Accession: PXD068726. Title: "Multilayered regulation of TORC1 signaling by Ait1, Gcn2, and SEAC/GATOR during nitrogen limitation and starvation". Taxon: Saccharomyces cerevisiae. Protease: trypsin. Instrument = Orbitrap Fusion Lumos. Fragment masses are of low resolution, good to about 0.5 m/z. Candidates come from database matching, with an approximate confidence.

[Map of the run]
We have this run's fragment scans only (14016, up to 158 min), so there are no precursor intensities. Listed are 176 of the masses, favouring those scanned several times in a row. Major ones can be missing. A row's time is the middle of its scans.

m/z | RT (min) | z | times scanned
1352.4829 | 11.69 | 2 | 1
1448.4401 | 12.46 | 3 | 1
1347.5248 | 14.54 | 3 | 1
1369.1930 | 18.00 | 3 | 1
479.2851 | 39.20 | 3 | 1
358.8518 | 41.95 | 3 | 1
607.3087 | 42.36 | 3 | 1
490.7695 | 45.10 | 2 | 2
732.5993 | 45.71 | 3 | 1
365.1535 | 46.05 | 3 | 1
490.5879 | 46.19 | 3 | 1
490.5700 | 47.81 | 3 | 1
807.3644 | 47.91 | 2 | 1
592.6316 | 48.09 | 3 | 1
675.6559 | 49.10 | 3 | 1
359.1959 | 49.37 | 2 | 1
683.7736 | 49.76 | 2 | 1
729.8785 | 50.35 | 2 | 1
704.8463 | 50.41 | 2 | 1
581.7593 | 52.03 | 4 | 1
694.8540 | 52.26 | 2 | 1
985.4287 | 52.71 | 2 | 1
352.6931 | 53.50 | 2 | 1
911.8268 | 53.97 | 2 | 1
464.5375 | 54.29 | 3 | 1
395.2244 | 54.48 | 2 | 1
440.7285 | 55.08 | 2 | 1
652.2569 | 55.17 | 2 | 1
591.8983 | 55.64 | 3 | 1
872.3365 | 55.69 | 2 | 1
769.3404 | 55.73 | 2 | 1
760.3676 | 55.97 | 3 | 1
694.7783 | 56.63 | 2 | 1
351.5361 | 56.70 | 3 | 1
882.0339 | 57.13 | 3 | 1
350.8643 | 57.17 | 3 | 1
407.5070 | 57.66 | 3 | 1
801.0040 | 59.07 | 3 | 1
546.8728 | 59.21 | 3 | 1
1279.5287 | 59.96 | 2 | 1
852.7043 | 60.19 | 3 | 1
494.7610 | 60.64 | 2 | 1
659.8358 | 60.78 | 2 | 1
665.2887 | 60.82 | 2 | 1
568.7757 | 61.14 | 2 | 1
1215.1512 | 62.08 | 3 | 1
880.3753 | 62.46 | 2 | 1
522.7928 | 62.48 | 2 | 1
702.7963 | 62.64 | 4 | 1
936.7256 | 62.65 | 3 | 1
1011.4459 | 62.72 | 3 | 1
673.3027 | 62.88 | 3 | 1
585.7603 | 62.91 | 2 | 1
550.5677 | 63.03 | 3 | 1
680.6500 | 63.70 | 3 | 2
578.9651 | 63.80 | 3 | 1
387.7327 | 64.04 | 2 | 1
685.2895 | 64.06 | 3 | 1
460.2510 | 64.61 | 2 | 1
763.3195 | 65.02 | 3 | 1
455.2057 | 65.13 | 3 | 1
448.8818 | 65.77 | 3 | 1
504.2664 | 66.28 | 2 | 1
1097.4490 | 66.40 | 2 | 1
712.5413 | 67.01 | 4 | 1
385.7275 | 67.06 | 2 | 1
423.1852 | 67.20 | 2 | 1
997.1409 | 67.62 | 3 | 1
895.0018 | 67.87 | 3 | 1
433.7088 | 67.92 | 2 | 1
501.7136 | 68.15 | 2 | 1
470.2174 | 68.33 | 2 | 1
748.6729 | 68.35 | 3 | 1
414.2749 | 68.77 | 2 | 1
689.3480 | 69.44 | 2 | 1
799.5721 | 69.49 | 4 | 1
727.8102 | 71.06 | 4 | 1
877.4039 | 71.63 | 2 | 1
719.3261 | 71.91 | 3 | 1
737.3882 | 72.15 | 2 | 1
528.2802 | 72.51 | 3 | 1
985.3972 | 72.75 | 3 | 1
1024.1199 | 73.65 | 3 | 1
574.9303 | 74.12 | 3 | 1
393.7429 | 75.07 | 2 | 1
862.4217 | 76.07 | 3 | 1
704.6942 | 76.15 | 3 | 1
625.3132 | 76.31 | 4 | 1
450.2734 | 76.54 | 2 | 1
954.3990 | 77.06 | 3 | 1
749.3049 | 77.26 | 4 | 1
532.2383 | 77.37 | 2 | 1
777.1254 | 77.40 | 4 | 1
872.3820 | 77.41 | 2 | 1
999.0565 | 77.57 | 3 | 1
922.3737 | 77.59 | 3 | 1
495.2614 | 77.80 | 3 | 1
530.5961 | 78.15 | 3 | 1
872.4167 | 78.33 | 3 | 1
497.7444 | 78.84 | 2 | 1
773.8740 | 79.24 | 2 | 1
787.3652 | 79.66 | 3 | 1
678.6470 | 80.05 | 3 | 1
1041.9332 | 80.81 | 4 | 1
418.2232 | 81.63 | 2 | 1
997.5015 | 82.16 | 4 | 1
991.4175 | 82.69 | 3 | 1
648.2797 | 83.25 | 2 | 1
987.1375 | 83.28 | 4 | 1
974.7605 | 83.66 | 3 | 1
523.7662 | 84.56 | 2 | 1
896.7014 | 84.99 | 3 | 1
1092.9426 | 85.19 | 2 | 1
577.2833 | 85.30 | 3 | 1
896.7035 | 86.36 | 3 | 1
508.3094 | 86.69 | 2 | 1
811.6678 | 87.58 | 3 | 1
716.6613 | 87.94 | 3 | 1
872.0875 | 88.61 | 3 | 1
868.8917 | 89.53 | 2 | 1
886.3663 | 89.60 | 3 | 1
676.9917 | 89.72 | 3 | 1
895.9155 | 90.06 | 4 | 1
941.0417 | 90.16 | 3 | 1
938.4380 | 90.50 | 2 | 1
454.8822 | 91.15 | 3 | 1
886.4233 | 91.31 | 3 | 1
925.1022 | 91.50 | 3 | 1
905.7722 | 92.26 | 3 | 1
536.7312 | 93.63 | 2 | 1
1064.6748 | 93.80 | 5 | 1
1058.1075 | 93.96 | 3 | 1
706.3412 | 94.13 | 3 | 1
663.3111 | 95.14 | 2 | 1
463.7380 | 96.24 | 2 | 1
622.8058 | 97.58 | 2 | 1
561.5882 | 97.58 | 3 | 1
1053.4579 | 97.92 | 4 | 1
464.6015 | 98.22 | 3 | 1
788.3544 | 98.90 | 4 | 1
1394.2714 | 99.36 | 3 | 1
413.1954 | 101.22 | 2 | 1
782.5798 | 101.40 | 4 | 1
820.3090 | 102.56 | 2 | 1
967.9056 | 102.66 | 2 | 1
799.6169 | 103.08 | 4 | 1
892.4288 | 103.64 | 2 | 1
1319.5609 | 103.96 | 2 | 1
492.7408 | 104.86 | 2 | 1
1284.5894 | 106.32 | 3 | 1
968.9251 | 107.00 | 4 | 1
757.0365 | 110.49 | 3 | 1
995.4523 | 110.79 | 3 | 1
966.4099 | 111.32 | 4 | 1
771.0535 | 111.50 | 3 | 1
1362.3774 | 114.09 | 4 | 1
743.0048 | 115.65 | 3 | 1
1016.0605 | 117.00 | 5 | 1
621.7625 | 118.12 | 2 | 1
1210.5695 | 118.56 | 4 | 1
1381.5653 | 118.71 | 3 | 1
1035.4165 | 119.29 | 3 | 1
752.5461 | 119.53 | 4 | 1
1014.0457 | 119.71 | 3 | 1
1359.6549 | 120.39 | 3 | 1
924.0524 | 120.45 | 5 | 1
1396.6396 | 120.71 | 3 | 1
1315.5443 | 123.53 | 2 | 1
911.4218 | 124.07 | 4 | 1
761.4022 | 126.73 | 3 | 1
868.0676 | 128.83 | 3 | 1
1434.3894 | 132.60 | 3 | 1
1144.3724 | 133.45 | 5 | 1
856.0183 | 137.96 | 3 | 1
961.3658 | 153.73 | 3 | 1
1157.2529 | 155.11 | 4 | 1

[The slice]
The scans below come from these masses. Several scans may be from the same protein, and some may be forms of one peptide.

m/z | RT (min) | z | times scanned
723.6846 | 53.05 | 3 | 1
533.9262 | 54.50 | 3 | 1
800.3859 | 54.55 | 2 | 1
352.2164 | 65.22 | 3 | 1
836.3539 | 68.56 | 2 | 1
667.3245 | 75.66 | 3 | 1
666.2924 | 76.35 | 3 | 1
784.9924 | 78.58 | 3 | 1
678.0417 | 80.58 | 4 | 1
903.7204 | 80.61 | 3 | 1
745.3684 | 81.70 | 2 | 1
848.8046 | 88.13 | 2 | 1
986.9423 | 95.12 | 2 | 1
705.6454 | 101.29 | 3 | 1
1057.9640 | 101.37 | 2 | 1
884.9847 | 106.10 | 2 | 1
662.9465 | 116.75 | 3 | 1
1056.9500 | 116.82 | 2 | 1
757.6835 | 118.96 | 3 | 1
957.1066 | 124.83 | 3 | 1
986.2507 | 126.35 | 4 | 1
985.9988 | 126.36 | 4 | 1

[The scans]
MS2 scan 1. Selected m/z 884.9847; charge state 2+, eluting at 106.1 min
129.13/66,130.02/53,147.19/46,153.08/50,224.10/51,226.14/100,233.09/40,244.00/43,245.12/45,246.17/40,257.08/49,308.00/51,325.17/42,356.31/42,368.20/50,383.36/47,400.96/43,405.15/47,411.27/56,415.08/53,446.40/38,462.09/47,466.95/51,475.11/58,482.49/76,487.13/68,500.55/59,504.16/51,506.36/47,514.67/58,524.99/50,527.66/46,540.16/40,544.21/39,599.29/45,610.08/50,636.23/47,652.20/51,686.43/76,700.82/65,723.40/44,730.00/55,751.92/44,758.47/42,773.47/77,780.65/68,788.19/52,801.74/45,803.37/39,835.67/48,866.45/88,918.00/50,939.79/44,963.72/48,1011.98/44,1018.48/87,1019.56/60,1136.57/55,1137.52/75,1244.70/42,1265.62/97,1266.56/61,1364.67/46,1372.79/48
Sequence: KQLEYLQDTYQVLK
Confidence: weak, 60%
Peak identities: y7 at 866.45, b8 at 1018.48, y4 at 487.13, b8 M+1 at 1019.56, b2 at 257.08, y1 at 147.19

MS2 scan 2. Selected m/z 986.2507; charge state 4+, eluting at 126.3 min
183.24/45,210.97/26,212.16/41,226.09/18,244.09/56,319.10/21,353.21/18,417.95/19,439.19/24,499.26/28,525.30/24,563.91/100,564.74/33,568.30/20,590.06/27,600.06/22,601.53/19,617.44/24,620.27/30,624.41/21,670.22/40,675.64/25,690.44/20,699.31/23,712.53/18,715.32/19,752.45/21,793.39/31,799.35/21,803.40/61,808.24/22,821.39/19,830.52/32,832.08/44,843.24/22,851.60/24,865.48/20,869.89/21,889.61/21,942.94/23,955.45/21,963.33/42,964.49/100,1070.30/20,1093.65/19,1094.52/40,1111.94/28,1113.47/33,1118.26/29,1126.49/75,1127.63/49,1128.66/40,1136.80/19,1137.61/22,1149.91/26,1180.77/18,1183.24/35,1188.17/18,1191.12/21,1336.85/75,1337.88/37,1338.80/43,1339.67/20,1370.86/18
Sequence: ASAFSNNTAPS(ph)TSNNIGSNTPPAPLLPLPSLSQQNKPK picked at isotope +1
Confidence: very weak, 20%
Other possibilities: ASAFSNNTAPSTSNNIGSNT(ph)PPAPLLPLPSLSQQNKPK picked at isotope +1 [very weak, 20%]; ASAFSNNTAPSTSNNIGS(ph)NTPPAPLLPLPSLSQQNKPK picked at isotope +1 [very weak, 15%]; ASAFSNNTAPSTS(ph)NNIGSNTPPAPLLPLPSLSQQNKPK picked at isotope +1 [very weak, 10%]
Same sequence; the site is what is uncertain.
Peak identities, assuming the first: y10++ at 563.91, y10 at 1126.49, y12 at 1336.85, y2 at 244.09, y10 M+1 at 1127.63, y18++ at 963.33, b3-H2O at 212.16, y12 M+1 at 1337.88, y15++ at 830.52, b8 at 793.39

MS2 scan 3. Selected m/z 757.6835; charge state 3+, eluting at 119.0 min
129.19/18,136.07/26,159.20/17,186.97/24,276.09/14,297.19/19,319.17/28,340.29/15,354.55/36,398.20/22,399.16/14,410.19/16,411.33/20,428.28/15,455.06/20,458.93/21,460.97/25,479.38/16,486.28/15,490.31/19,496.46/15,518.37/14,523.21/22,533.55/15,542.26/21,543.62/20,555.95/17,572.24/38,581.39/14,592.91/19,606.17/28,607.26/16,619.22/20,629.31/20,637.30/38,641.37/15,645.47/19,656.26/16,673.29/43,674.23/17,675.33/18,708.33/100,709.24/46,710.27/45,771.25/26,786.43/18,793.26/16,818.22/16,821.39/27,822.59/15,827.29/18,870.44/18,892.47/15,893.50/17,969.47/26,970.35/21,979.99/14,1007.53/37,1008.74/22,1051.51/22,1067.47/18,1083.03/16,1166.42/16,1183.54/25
Sequence: HGSLQGGAIADVNS(ph)ITNS(ph)LTR
Confidence: strong, 85%
Other possibilities: HGSLQGGAIADVNS(ph)ITNSLT(ph)R [very weak, 10%]
Same sequence; the site is what is uncertain.
Peak identities, assuming the first: b8 at 708.33, b8 M+1 at 709.24, y6-H3PO4 at 673.29, y5-H3PO4 at 572.24, b7 at 637.30, b11 at 1007.53, b8++ at 354.55, b7++ at 319.17, b9 at 821.39, y6 at 771.25, y8 at 1051.51, b5 at 523.21, b9++ at 411.33, b14-H3PO4++ at 645.47, y9-H3PO4 or y20++ at 1067.47, y7-H3PO4 at 786.43, y6-H3PO4 M+1 at 674.23, b10 at 892.47, y11-H3PO4++ at 641.37, y2 at 276.09

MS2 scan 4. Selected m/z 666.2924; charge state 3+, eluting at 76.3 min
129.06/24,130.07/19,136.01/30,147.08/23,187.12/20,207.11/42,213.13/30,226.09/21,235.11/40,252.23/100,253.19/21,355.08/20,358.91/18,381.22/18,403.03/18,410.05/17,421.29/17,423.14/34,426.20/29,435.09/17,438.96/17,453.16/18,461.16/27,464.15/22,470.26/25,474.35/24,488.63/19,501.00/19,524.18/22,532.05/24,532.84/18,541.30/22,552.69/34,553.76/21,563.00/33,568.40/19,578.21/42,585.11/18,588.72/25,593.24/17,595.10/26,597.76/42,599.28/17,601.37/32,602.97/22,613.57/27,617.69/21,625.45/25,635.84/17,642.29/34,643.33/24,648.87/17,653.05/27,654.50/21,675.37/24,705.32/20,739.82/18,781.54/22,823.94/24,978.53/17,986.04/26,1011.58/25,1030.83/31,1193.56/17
Sequence: HNPDIQFS(ph)PTHTAC(cam)YK picked at isotope +1
Confidence: moderate, 65%
Other possibilities: HNPDIQFSPT(ph)HTAC(cam)YK picked at isotope +1 [very weak, 20%]
Same sequence; the site is what is uncertain.
Peak identities, assuming the first: b2 at 252.23, b2-NH3 at 235.11, y5 at 642.29, b14+++ at 563.00, Imm-Y at 136.01, b8-H3PO4++ at 461.16, y3 at 470.26, y1-H2O at 129.06, y1 at 147.08, b4 at 464.15, y4-NH3 or y9-H3PO4++ at 524.18, y4 at 541.30, b6 at 705.32, y10-H3PO4 at 1193.56

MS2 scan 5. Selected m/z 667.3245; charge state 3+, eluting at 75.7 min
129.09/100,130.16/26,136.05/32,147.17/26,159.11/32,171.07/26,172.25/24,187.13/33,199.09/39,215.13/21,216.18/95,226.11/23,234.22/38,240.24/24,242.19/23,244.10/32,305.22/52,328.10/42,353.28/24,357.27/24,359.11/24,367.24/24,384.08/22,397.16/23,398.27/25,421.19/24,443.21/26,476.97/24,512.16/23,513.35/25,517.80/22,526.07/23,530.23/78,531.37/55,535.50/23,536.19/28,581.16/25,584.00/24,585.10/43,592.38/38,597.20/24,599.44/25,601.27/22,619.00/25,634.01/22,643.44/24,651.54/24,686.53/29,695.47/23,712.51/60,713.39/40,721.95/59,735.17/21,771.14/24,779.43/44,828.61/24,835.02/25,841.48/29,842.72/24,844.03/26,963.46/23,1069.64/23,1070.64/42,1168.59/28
Sequence: none found

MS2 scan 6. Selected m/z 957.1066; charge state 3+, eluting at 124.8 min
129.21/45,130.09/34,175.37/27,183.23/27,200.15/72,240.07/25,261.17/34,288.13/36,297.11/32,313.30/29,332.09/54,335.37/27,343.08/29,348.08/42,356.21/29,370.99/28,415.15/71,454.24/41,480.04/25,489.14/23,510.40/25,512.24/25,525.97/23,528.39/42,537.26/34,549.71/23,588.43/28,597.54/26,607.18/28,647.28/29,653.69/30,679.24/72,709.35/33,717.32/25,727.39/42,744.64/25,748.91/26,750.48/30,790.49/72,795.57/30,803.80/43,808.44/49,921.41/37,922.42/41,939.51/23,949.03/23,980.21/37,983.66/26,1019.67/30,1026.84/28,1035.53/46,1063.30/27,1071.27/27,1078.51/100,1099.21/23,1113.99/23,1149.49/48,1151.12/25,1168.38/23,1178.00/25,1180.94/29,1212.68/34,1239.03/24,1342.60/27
Sequence: NLKPDLNS(ph)DVEEDDGNLLESIM(ox)ANK
Confidence: very strong, 99%
Peak identities: b10-H3PO4 at 1078.51, y6 at 679.24, a2 at 200.15, y3 at 332.09, y7 at 808.44, y8 at 921.41, y2 at 261.17, b7 at 795.57, b11++ at 653.69, b3 at 356.21, y4++ at 240.07

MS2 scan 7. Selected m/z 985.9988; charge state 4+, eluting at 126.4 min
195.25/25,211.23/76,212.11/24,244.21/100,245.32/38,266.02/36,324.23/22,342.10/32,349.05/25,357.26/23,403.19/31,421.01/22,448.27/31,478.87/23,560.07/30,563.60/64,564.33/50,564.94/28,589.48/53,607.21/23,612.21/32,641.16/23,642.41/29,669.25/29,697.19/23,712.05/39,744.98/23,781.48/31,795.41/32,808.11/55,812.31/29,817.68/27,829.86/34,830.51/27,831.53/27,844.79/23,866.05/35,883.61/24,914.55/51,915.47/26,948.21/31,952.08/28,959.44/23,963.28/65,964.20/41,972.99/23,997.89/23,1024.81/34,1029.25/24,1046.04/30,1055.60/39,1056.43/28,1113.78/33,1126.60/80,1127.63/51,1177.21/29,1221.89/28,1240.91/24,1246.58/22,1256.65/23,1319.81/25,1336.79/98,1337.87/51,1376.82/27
Sequence: AS(ph)AFSNNTAPSTSNNIGSNTPPAPLLPLPSLSQQNKPK
Confidence: very weak, 25%
Other possibilities: ASAFS(ph)NNTAPSTSNNIGSNTPPAPLLPLPSLSQQNKPK [very weak, 20%]; ASAFSNNTAPS(ph)TSNNIGSNTPPAPLLPLPSLSQQNKPK [very weak, 10%]; ASAFSNNT(ph)APSTSNNIGSNTPPAPLLPLPSLSQQNKPK [very weak, 10%]
Same sequence; the site is what is uncertain.
Peak identities, assuming the first: y2 at 244.21, y12 at 1336.79, y10 at 1126.60, a2 at 211.23, y18++ at 963.28, y17++ at 914.55, y12 M+1 at 1337.87, y10 M+1 at 1127.63, y16++ at 866.05, y12++ at 669.25, b11++ at 564.94, y15++ at 830.51, y12-NH3 at 1319.81, b6-NH3 at 641.16, y24++ at 1256.65, b25++ at 1246.58

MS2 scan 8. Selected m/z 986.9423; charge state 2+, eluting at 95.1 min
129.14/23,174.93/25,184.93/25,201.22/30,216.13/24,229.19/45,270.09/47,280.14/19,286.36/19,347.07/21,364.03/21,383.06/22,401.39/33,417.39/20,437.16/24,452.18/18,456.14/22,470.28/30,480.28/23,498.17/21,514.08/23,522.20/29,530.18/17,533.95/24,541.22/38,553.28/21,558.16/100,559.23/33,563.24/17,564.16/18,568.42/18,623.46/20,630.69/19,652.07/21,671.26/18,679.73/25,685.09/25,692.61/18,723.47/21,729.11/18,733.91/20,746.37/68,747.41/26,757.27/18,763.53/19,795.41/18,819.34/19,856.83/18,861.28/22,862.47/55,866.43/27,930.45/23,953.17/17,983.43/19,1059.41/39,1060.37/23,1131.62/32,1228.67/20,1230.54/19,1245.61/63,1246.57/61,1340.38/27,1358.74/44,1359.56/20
Sequence: IDTSVIDAES(ph)DSTPNTAR picked at isotope +1
Confidence: strong, 85%
Peak identities: y5 at 558.16, y7 at 746.37, y12-H3PO4 at 1245.61, y12-H3PO4 M+1 at 1246.57, b2 at 229.19, y13-H3PO4 at 1358.74, y10-H3PO4 at 1059.41, y5-NH3 at 541.22, y5 M+1 at 559.23, a2 at 201.22, y7 M+1 at 747.41, y1 at 174.93, y10-H3PO4 M+1 at 1060.37, y9-H3PO4 at 930.45, y8 at 861.28, y3 at 347.07, b5-H2O at 498.17, y11 at 1228.67, b4 at 417.39, y13-H3PO4 M+1 at 1359.56, y10-H3PO4++ at 530.18

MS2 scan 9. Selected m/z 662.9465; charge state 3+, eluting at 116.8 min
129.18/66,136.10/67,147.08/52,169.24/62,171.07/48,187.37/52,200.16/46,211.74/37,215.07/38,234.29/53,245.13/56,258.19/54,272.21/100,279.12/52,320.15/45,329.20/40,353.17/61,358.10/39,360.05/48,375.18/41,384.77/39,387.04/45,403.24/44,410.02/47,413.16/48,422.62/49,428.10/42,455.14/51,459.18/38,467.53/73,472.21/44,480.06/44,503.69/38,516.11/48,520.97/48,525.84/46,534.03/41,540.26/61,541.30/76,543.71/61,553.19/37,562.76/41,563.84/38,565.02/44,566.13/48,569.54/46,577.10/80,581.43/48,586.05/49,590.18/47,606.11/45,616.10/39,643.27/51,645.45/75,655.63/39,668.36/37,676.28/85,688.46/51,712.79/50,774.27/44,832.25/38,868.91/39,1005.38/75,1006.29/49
Sequence: AADELGIDVDS(ph)DEDDISK
Confidence: strong, 85%
Other possibilities: AADELGIDVDSDEDDIS(ph)K [very weak, 5%]
Same sequence; the site is what is uncertain.
Peak identities, assuming the first: y5 at 577.10, b3 at 258.19, y2 at 234.29, y1 at 147.08, b4 at 387.04

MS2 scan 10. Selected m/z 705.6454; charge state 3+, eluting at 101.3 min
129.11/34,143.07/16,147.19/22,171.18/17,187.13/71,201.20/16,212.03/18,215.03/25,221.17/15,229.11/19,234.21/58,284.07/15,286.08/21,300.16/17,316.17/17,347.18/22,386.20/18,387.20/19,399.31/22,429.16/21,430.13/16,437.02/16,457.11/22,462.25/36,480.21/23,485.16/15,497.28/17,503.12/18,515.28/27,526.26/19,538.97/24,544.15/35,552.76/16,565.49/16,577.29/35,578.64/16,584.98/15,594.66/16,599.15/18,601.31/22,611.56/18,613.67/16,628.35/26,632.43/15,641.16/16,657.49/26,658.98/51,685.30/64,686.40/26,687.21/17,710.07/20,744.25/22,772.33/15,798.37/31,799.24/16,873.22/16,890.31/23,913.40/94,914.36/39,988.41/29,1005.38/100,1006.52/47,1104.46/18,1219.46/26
Against scan 9, the neutral mass is about 128.10 Da heavier. Recurring here: that scan's y1, y2 and y5. Shifted by that mass: scan 9's b3 to 386.20 (b4 here), b4 to 515.28 (b5 here).
Sequence: KAADELGIDVDS(ph)DEDDISK
Confidence: very strong, 99%
Peak identities: b9 at 913.40, b7 at 685.30, y2 at 234.21, y11++ at 658.98, b9 M+1 at 914.36, y4 at 462.25, y5 at 577.29, y1-H2O at 129.11, b8 at 798.37, y8 at 988.41, b5 at 515.28, b6 at 628.35, y11-H3PO4 at 1219.46, b7 M+1 at 686.40, y8-H3PO4 at 890.31, y1 at 147.19, y3 at 347.18, b9++ at 457.11, y13++ at 744.25, b4 at 386.20, y10-H3PO4 at 1104.46, b5-H2O at 497.28, b8 M+1 at 799.24

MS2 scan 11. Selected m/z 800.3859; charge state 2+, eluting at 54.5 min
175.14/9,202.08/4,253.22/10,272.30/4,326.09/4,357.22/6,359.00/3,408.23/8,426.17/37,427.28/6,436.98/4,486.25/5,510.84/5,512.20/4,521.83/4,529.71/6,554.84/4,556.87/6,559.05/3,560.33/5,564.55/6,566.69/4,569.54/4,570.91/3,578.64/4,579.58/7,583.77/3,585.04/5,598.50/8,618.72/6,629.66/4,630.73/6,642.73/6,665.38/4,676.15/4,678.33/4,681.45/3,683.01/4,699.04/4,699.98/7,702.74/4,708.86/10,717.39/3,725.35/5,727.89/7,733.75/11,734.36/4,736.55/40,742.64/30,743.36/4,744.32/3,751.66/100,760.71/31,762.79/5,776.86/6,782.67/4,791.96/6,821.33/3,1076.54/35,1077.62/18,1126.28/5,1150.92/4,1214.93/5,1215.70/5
Sequence: LRSS(ph)PSASSSSLANR
Confidence: strong, 95%
Peak identities: precursor-H3PO4++ at 751.66, b4-H3PO4 at 426.17, y11 at 1076.54, y11 M+1 at 1077.62, b2-NH3 at 253.22, y1 at 175.14, b3 at 357.22, b4-H3PO4 M+1 at 427.28, y5 at 560.33, y7 at 734.36, y8 at 821.33, y7-NH3 at 717.39, b7-H3PO4 at 681.45

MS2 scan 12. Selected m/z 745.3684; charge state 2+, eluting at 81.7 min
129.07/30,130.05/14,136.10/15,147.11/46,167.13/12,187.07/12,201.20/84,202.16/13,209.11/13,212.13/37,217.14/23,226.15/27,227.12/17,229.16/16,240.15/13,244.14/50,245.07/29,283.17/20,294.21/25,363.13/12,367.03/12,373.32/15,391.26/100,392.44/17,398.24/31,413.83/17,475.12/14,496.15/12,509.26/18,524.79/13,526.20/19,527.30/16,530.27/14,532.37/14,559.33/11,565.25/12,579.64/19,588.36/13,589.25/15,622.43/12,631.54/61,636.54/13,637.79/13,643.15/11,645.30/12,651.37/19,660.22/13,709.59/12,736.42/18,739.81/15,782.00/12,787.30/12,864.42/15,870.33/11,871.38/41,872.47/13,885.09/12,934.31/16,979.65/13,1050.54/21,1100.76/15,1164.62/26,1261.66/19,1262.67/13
Sequence: DLPNADKETDPFK
Confidence: very strong, 99%
Peak identities: y3 at 391.26, a2 at 201.20, y11++ at 631.54, y1 at 147.11, y1-H2O at 129.07, y10 at 1164.62, y2 at 294.21, y9 at 1050.54, y11 at 1261.66, y3 M+1 at 392.44, b2 at 229.16, y7 at 864.42, y3-H2O at 373.32, y11 M+1 at 1262.67

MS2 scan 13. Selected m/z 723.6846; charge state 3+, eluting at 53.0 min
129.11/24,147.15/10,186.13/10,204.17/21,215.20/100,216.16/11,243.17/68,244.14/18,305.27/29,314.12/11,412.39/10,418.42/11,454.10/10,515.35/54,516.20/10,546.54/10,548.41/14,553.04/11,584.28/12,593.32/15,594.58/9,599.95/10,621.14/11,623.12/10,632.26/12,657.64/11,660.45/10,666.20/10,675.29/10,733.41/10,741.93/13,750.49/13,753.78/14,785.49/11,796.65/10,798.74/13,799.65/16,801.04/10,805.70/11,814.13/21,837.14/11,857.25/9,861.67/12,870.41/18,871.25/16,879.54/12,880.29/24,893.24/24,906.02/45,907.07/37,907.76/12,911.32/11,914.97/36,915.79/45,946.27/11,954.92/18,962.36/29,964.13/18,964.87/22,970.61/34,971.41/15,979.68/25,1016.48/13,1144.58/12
Sequence: IEASGDDRTNAQKTS(ph)PITGK
Confidence: strong, 85%
Other possibilities: IEASGDDRTNAQKT(ph)SPITGK [very weak, 10%]
Same sequence; the site is what is uncertain.
Peak identities, assuming the first: a2 at 215.20, b2 at 243.17, y5 at 515.35, y18-H3PO4++ at 914.97, y3 at 305.27, y19-H3PO4++ at 979.68, y1-H2O at 129.11, y2 at 204.17, y18++ at 964.13, y6-H3PO4 at 584.28, y17-H3PO4++ at 879.54, b3 at 314.12, y8 at 911.32, y4 at 418.42, y5 M+1 at 516.20, y2-H2O at 186.13, b19+++ at 675.29, y1 at 147.15

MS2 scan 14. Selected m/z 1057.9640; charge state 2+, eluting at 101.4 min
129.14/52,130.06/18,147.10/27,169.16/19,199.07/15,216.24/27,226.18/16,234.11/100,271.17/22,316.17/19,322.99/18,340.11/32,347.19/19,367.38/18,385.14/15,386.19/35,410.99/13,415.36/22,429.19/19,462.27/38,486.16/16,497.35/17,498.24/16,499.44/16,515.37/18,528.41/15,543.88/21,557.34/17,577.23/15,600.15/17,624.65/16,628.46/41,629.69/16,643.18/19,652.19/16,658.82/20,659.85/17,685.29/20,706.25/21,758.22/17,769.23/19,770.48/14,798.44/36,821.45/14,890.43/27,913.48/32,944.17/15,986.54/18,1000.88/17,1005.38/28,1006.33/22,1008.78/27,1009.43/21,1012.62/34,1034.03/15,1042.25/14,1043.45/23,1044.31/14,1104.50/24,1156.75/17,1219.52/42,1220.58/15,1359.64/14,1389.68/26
The same neutral mass as scan 10, at another charge and at about the same time. Shared peaks include scan 10's b7, b8, b9, y1, y2, y3, y4 and y5.
Sequence: KAADELGIDVDS(ph)DEDDISK
Confidence: very strong, 99%
Peak identities: y2 at 234.11, y1-H2O at 129.14, y11-H3PO4 at 1219.52, b6 at 628.46, y4 at 462.27, b8 at 798.44, b4 at 386.19, b10 at 1012.62, b9 at 913.48, y9-H3PO4 at 1005.38, y8-H3PO4 at 890.43, y1 at 147.10, y13-H3PO4 at 1389.68, y10-H3PO4 at 1104.50, y9-H3PO4 M+1 at 1006.33, b3 at 271.17, precursor-H3PO4++ at 1009.43, y6 at 706.25, b7 at 685.29, y3 at 347.19, b5 at 515.37, y5 at 577.23, y11-H3PO4 M+1 at 1220.58, a8 at 770.48, y7 at 821.45

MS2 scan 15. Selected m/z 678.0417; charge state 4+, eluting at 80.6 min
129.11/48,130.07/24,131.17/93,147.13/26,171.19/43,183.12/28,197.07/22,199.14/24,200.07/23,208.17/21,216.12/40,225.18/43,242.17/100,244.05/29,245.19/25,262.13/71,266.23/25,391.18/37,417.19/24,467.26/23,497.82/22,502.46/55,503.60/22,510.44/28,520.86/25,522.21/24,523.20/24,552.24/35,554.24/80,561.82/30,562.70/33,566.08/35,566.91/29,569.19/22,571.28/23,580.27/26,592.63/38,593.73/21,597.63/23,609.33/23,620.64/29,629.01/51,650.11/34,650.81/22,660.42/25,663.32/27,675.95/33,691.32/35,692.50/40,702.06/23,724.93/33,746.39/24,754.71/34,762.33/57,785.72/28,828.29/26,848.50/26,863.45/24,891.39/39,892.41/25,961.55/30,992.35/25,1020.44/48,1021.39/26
Sequence: LQVVSHET(ph)DINEDEEEAHYEDK
Confidence: weak, 50%
Other possibilities: LQVVS(ph)HETDINEDEEEAHYEDK [weak, 45%]
Same sequence; the site is what is uncertain.
Peak identities, assuming the first: b2 at 242.17, y4 at 554.24, y2 at 262.13, y6 at 762.33, y8 at 1020.44, y1-H2O at 129.11, y7 at 891.39, y3 at 391.18, y5 at 691.32, y12++ at 754.71, y1 at 147.13, y8 M+1 at 1021.39, y7 M+1 at 892.41

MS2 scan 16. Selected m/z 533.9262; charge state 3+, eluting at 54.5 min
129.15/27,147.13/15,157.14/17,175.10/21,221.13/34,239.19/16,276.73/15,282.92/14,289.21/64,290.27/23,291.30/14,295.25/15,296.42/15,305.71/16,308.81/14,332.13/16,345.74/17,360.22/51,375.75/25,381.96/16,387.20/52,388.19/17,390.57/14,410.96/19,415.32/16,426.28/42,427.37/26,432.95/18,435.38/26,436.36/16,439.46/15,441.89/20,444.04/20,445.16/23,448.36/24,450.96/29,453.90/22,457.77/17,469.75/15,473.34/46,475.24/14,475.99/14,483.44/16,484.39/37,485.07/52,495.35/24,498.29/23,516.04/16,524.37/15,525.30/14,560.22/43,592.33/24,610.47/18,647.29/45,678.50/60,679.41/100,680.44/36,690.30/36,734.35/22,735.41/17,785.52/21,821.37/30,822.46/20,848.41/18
Same neutral mass as scan 11, at another charge and at about the same time. Shared peaks include that scan's y1, y5, y7 and y8.
Sequence: LRSS(ph)PSASSSSLANR
Confidence: moderate, 70%
Other possibilities: LRS(ph)SPSASSSSLANR [very weak, 20%]; LRSSPS(ph)ASSSSLANR [very weak, 10%]
Same sequence; the site is what is uncertain.
Peak identities, assuming the first: y2 at 289.21, y3 at 360.22, y4 at 473.34, y6 at 647.29, y5 at 560.22, b4-H3PO4 at 426.28, b6-H2O at 690.30, y8 at 821.37, y7 at 734.35, y1 at 175.10, y8 M+1 at 822.46, y1-H2O at 157.14, b6-H3PO4++ at 305.71, b4 at 524.37

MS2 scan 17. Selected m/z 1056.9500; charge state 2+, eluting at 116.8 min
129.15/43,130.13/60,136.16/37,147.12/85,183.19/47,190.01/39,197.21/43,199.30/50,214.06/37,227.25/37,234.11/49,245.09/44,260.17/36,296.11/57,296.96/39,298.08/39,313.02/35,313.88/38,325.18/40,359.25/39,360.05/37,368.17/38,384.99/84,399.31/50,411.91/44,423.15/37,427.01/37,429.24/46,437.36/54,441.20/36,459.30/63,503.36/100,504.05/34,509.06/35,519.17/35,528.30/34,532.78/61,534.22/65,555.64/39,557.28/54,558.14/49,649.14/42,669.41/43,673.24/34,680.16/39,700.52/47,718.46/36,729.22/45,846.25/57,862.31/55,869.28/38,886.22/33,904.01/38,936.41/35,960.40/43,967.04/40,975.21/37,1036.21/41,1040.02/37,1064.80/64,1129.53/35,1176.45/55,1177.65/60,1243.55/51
Sequence: LT(ph)DPSEDVDEDVDEDVLK
Confidence: weak, 60%
Other possibilities: LTDPS(ph)EDVDEDVDEDVLK [very weak, 30%]
Same sequence; the site is what is uncertain.
Peak identities, assuming the first: y1 at 147.12, y10 at 1176.45, y1-H2O at 129.15, b2-H3PO4 at 197.21, y3 at 359.25, y2 at 260.17, y6 at 718.46

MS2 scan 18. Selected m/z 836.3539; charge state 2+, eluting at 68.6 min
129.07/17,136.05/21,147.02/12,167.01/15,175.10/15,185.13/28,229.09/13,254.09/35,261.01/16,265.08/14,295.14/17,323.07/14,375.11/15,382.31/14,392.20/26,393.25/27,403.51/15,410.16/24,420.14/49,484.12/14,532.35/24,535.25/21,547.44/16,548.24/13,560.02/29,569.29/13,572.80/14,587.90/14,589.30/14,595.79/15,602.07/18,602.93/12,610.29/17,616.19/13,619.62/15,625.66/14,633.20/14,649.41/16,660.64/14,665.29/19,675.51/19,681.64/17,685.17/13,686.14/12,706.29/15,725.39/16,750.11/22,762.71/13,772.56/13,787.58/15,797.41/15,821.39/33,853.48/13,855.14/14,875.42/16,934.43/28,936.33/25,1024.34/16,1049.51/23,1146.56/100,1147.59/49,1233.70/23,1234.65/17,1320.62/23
Sequence: S(ph)PSSSPDLATNDSGTR
Confidence: weak, 55%
Other possibilities: SPS(ph)SSPDLATNDSGTR [very weak, 30%]; SPSSS(ph)PDLATNDSGTR [very weak, 5%]
Same sequence; the site is what is uncertain.
Peak identities, assuming the first: y11 at 1146.56, y4 at 420.14, y11 M+1 at 1147.59, b3-H3PO4 at 254.09, y8 at 821.39, y9 at 934.43, y10 at 1049.51, y12 at 1233.70, y13 at 1320.62, y5 at 535.25, y12 M+1 at 1234.65, y6 at 649.41, precursor-H3PO4++ at 787.58, y1 at 175.10, b2-H3PO4 at 167.01, b2 at 265.08

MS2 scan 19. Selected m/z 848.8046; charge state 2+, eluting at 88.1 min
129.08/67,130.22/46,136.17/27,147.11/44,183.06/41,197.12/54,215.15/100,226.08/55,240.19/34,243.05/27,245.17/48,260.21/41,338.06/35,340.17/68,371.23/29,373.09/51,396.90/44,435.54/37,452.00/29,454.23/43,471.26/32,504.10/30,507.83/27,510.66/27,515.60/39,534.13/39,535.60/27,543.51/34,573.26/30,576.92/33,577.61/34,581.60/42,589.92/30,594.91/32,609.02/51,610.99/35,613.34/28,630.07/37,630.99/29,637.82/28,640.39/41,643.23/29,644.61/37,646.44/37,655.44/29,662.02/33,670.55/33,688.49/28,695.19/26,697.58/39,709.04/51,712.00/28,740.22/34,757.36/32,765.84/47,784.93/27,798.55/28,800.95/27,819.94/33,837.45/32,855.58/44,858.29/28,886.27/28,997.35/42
Sequence: EIDEQES(ph)S(ph)DDELK
Confidence: strong, 90%
Peak identities: a2 at 215.15, b3-H2O at 340.17, y1-H2O at 129.08, y1 at 147.11, y2 at 260.21, y4 at 504.10, y3-H2O at 371.23, y6-H3PO4 at 688.49, b2 at 243.05

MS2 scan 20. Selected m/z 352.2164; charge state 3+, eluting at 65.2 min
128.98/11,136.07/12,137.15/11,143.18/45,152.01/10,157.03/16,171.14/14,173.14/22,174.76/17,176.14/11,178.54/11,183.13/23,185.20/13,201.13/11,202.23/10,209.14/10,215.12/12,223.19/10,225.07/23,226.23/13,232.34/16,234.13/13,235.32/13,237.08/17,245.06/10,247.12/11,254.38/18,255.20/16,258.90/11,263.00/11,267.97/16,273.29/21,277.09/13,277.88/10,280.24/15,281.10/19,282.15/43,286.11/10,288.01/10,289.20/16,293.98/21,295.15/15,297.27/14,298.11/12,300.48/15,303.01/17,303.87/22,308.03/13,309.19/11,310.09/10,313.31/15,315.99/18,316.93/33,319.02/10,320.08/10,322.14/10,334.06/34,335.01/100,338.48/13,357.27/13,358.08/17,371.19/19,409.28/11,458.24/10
Sequence: no peptide assigned

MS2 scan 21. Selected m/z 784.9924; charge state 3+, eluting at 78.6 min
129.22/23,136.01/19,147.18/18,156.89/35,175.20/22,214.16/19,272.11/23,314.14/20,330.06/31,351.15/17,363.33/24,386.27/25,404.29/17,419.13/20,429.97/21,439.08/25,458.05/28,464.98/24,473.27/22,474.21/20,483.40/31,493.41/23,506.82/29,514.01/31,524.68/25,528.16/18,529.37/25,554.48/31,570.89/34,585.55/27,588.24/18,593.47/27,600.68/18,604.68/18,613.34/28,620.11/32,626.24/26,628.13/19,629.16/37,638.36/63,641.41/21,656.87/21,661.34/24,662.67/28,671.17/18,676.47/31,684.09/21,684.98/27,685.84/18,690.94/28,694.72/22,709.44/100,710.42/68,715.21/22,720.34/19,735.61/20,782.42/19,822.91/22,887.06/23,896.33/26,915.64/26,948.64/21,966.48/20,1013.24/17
Sequence: no confident match

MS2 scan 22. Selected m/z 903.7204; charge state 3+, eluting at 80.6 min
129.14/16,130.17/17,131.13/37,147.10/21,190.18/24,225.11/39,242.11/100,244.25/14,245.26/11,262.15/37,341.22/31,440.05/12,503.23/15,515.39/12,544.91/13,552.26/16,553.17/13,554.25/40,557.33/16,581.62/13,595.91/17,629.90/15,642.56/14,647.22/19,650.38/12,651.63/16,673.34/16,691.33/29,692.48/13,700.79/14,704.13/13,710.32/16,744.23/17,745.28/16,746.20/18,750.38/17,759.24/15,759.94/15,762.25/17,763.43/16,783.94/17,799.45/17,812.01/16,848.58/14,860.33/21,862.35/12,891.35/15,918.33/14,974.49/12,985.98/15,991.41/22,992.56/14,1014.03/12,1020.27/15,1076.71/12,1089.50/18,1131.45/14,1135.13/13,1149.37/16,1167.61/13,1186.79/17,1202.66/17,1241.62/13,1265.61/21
Sequence: LQVVS(ph)HETDINEDEEEAHYEDK
Confidence: moderate, 75%
Other possibilities: LQVVSHET(ph)DINEDEEEAHYEDK [very weak, 20%]
Same sequence; the site is what is uncertain.
Peak identities, assuming the first: b2 at 242.11, y4 at 554.25, b2-NH3 at 225.11, y2 at 262.15, b3 at 341.22, y5 at 691.33, b9-H3PO4 at 991.41, y1 at 147.10, b9 at 1089.50, y6 at 762.25, b10 at 1202.66, y9 at 1149.37, y1-H2O at 129.14, y5-H2O at 673.34, y7 at 891.35, b9-H3PO4 M+1 at 992.56, y9-H2O at 1131.45, y5 M+1 at 692.48, b8 or b16++ at 974.49

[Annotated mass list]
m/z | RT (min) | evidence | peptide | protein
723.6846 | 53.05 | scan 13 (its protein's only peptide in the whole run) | IEASGDDRTNAQKTS(ph)PITGK (site uncertain) | CTF18 (rests on one peptide)
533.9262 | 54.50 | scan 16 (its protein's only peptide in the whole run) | LRSS(ph)PSASSSSLANR (site uncertain) | MRL1 (rests on one peptide)
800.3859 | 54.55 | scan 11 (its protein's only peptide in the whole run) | LRSS(ph)PSASSSSLANR | MRL1 (rests on one peptide)
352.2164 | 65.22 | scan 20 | not assigned | -
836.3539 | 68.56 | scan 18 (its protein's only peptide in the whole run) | S(ph)PSSSPDLATNDSGTR (site uncertain) | MET30 (rests on one peptide)
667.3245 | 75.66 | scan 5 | not assigned | -
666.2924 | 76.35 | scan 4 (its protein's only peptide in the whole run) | HNPDIQFS(ph)PTHTAC(cam)YK picked at isotope +1 (site uncertain) | MET30 (rests on one peptide)
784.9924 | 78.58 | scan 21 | not assigned | -
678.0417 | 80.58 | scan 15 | LQVVSHET(ph)DINEDEEEAHYEDK (site uncertain) | LYP1
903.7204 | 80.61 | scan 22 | LQVVS(ph)HETDINEDEEEAHYEDK (site uncertain) | LYP1
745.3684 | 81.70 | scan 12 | DLPNADKETDPFK | MET17
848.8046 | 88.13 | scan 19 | EIDEQES(ph)S(ph)DDELK | RRP36
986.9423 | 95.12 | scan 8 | IDTSVIDAES(ph)DSTPNTAR picked at isotope +1 | SWI6
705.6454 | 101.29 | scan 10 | KAADELGIDVDS(ph)DEDDISK | MAK5
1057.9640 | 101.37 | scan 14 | KAADELGIDVDS(ph)DEDDISK | MAK5
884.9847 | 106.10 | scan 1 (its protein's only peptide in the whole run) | KQLEYLQDTYQVLK (uncertain) | FAR3, if the peptide is right (rests on one peptide)
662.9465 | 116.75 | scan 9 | AADELGIDVDS(ph)DEDDISK (site uncertain) | MAK5
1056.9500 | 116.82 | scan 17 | LT(ph)DPSEDVDEDVDEDVLK (site uncertain) | MAK5
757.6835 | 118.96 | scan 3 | HGSLQGGAIADVNS(ph)ITNS(ph)LTR (site uncertain) | LYP1
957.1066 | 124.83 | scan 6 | NLKPDLNS(ph)DVEEDDGNLLESIM(ox)ANK | RRP36
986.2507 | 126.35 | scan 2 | ASAFSNNTAPS(ph)TSNNIGSNTPPAPLLPLPSLSQQNKPK picked at isotope +1 (only a guess) | VAC7, if the peptide is right
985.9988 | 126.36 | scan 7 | AS(ph)AFSNNTAPSTSNNIGSNTPPAPLLPLPSLSQQNKPK (only a guess) | VAC7, if the peptide is right

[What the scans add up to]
- Scans 3, 15 and 22: 2 peptides of Lysine-specific permease (LYP1, P32487). These scans cover residues 62-104 of its 611 residues.
- Scans 4 and 18: 2 peptides of F-box protein MET30 (MET30, P39014). These scans cover residues 67-82 and 98-113 of its 640 residues.
- Scans 6 and 19: 2 peptides of rRNA biogenesis protein RRP36 (RRP36, Q12481). These scans cover residues 7-31 and 35-47 of its 300 residues.
- Scans 9, 10, 14 and 17: 3 peptides of ATP-dependent RNA helicase MAK5 (MAK5, P38112). These scans cover residues 134-151 and 667-685 of its 773 residues.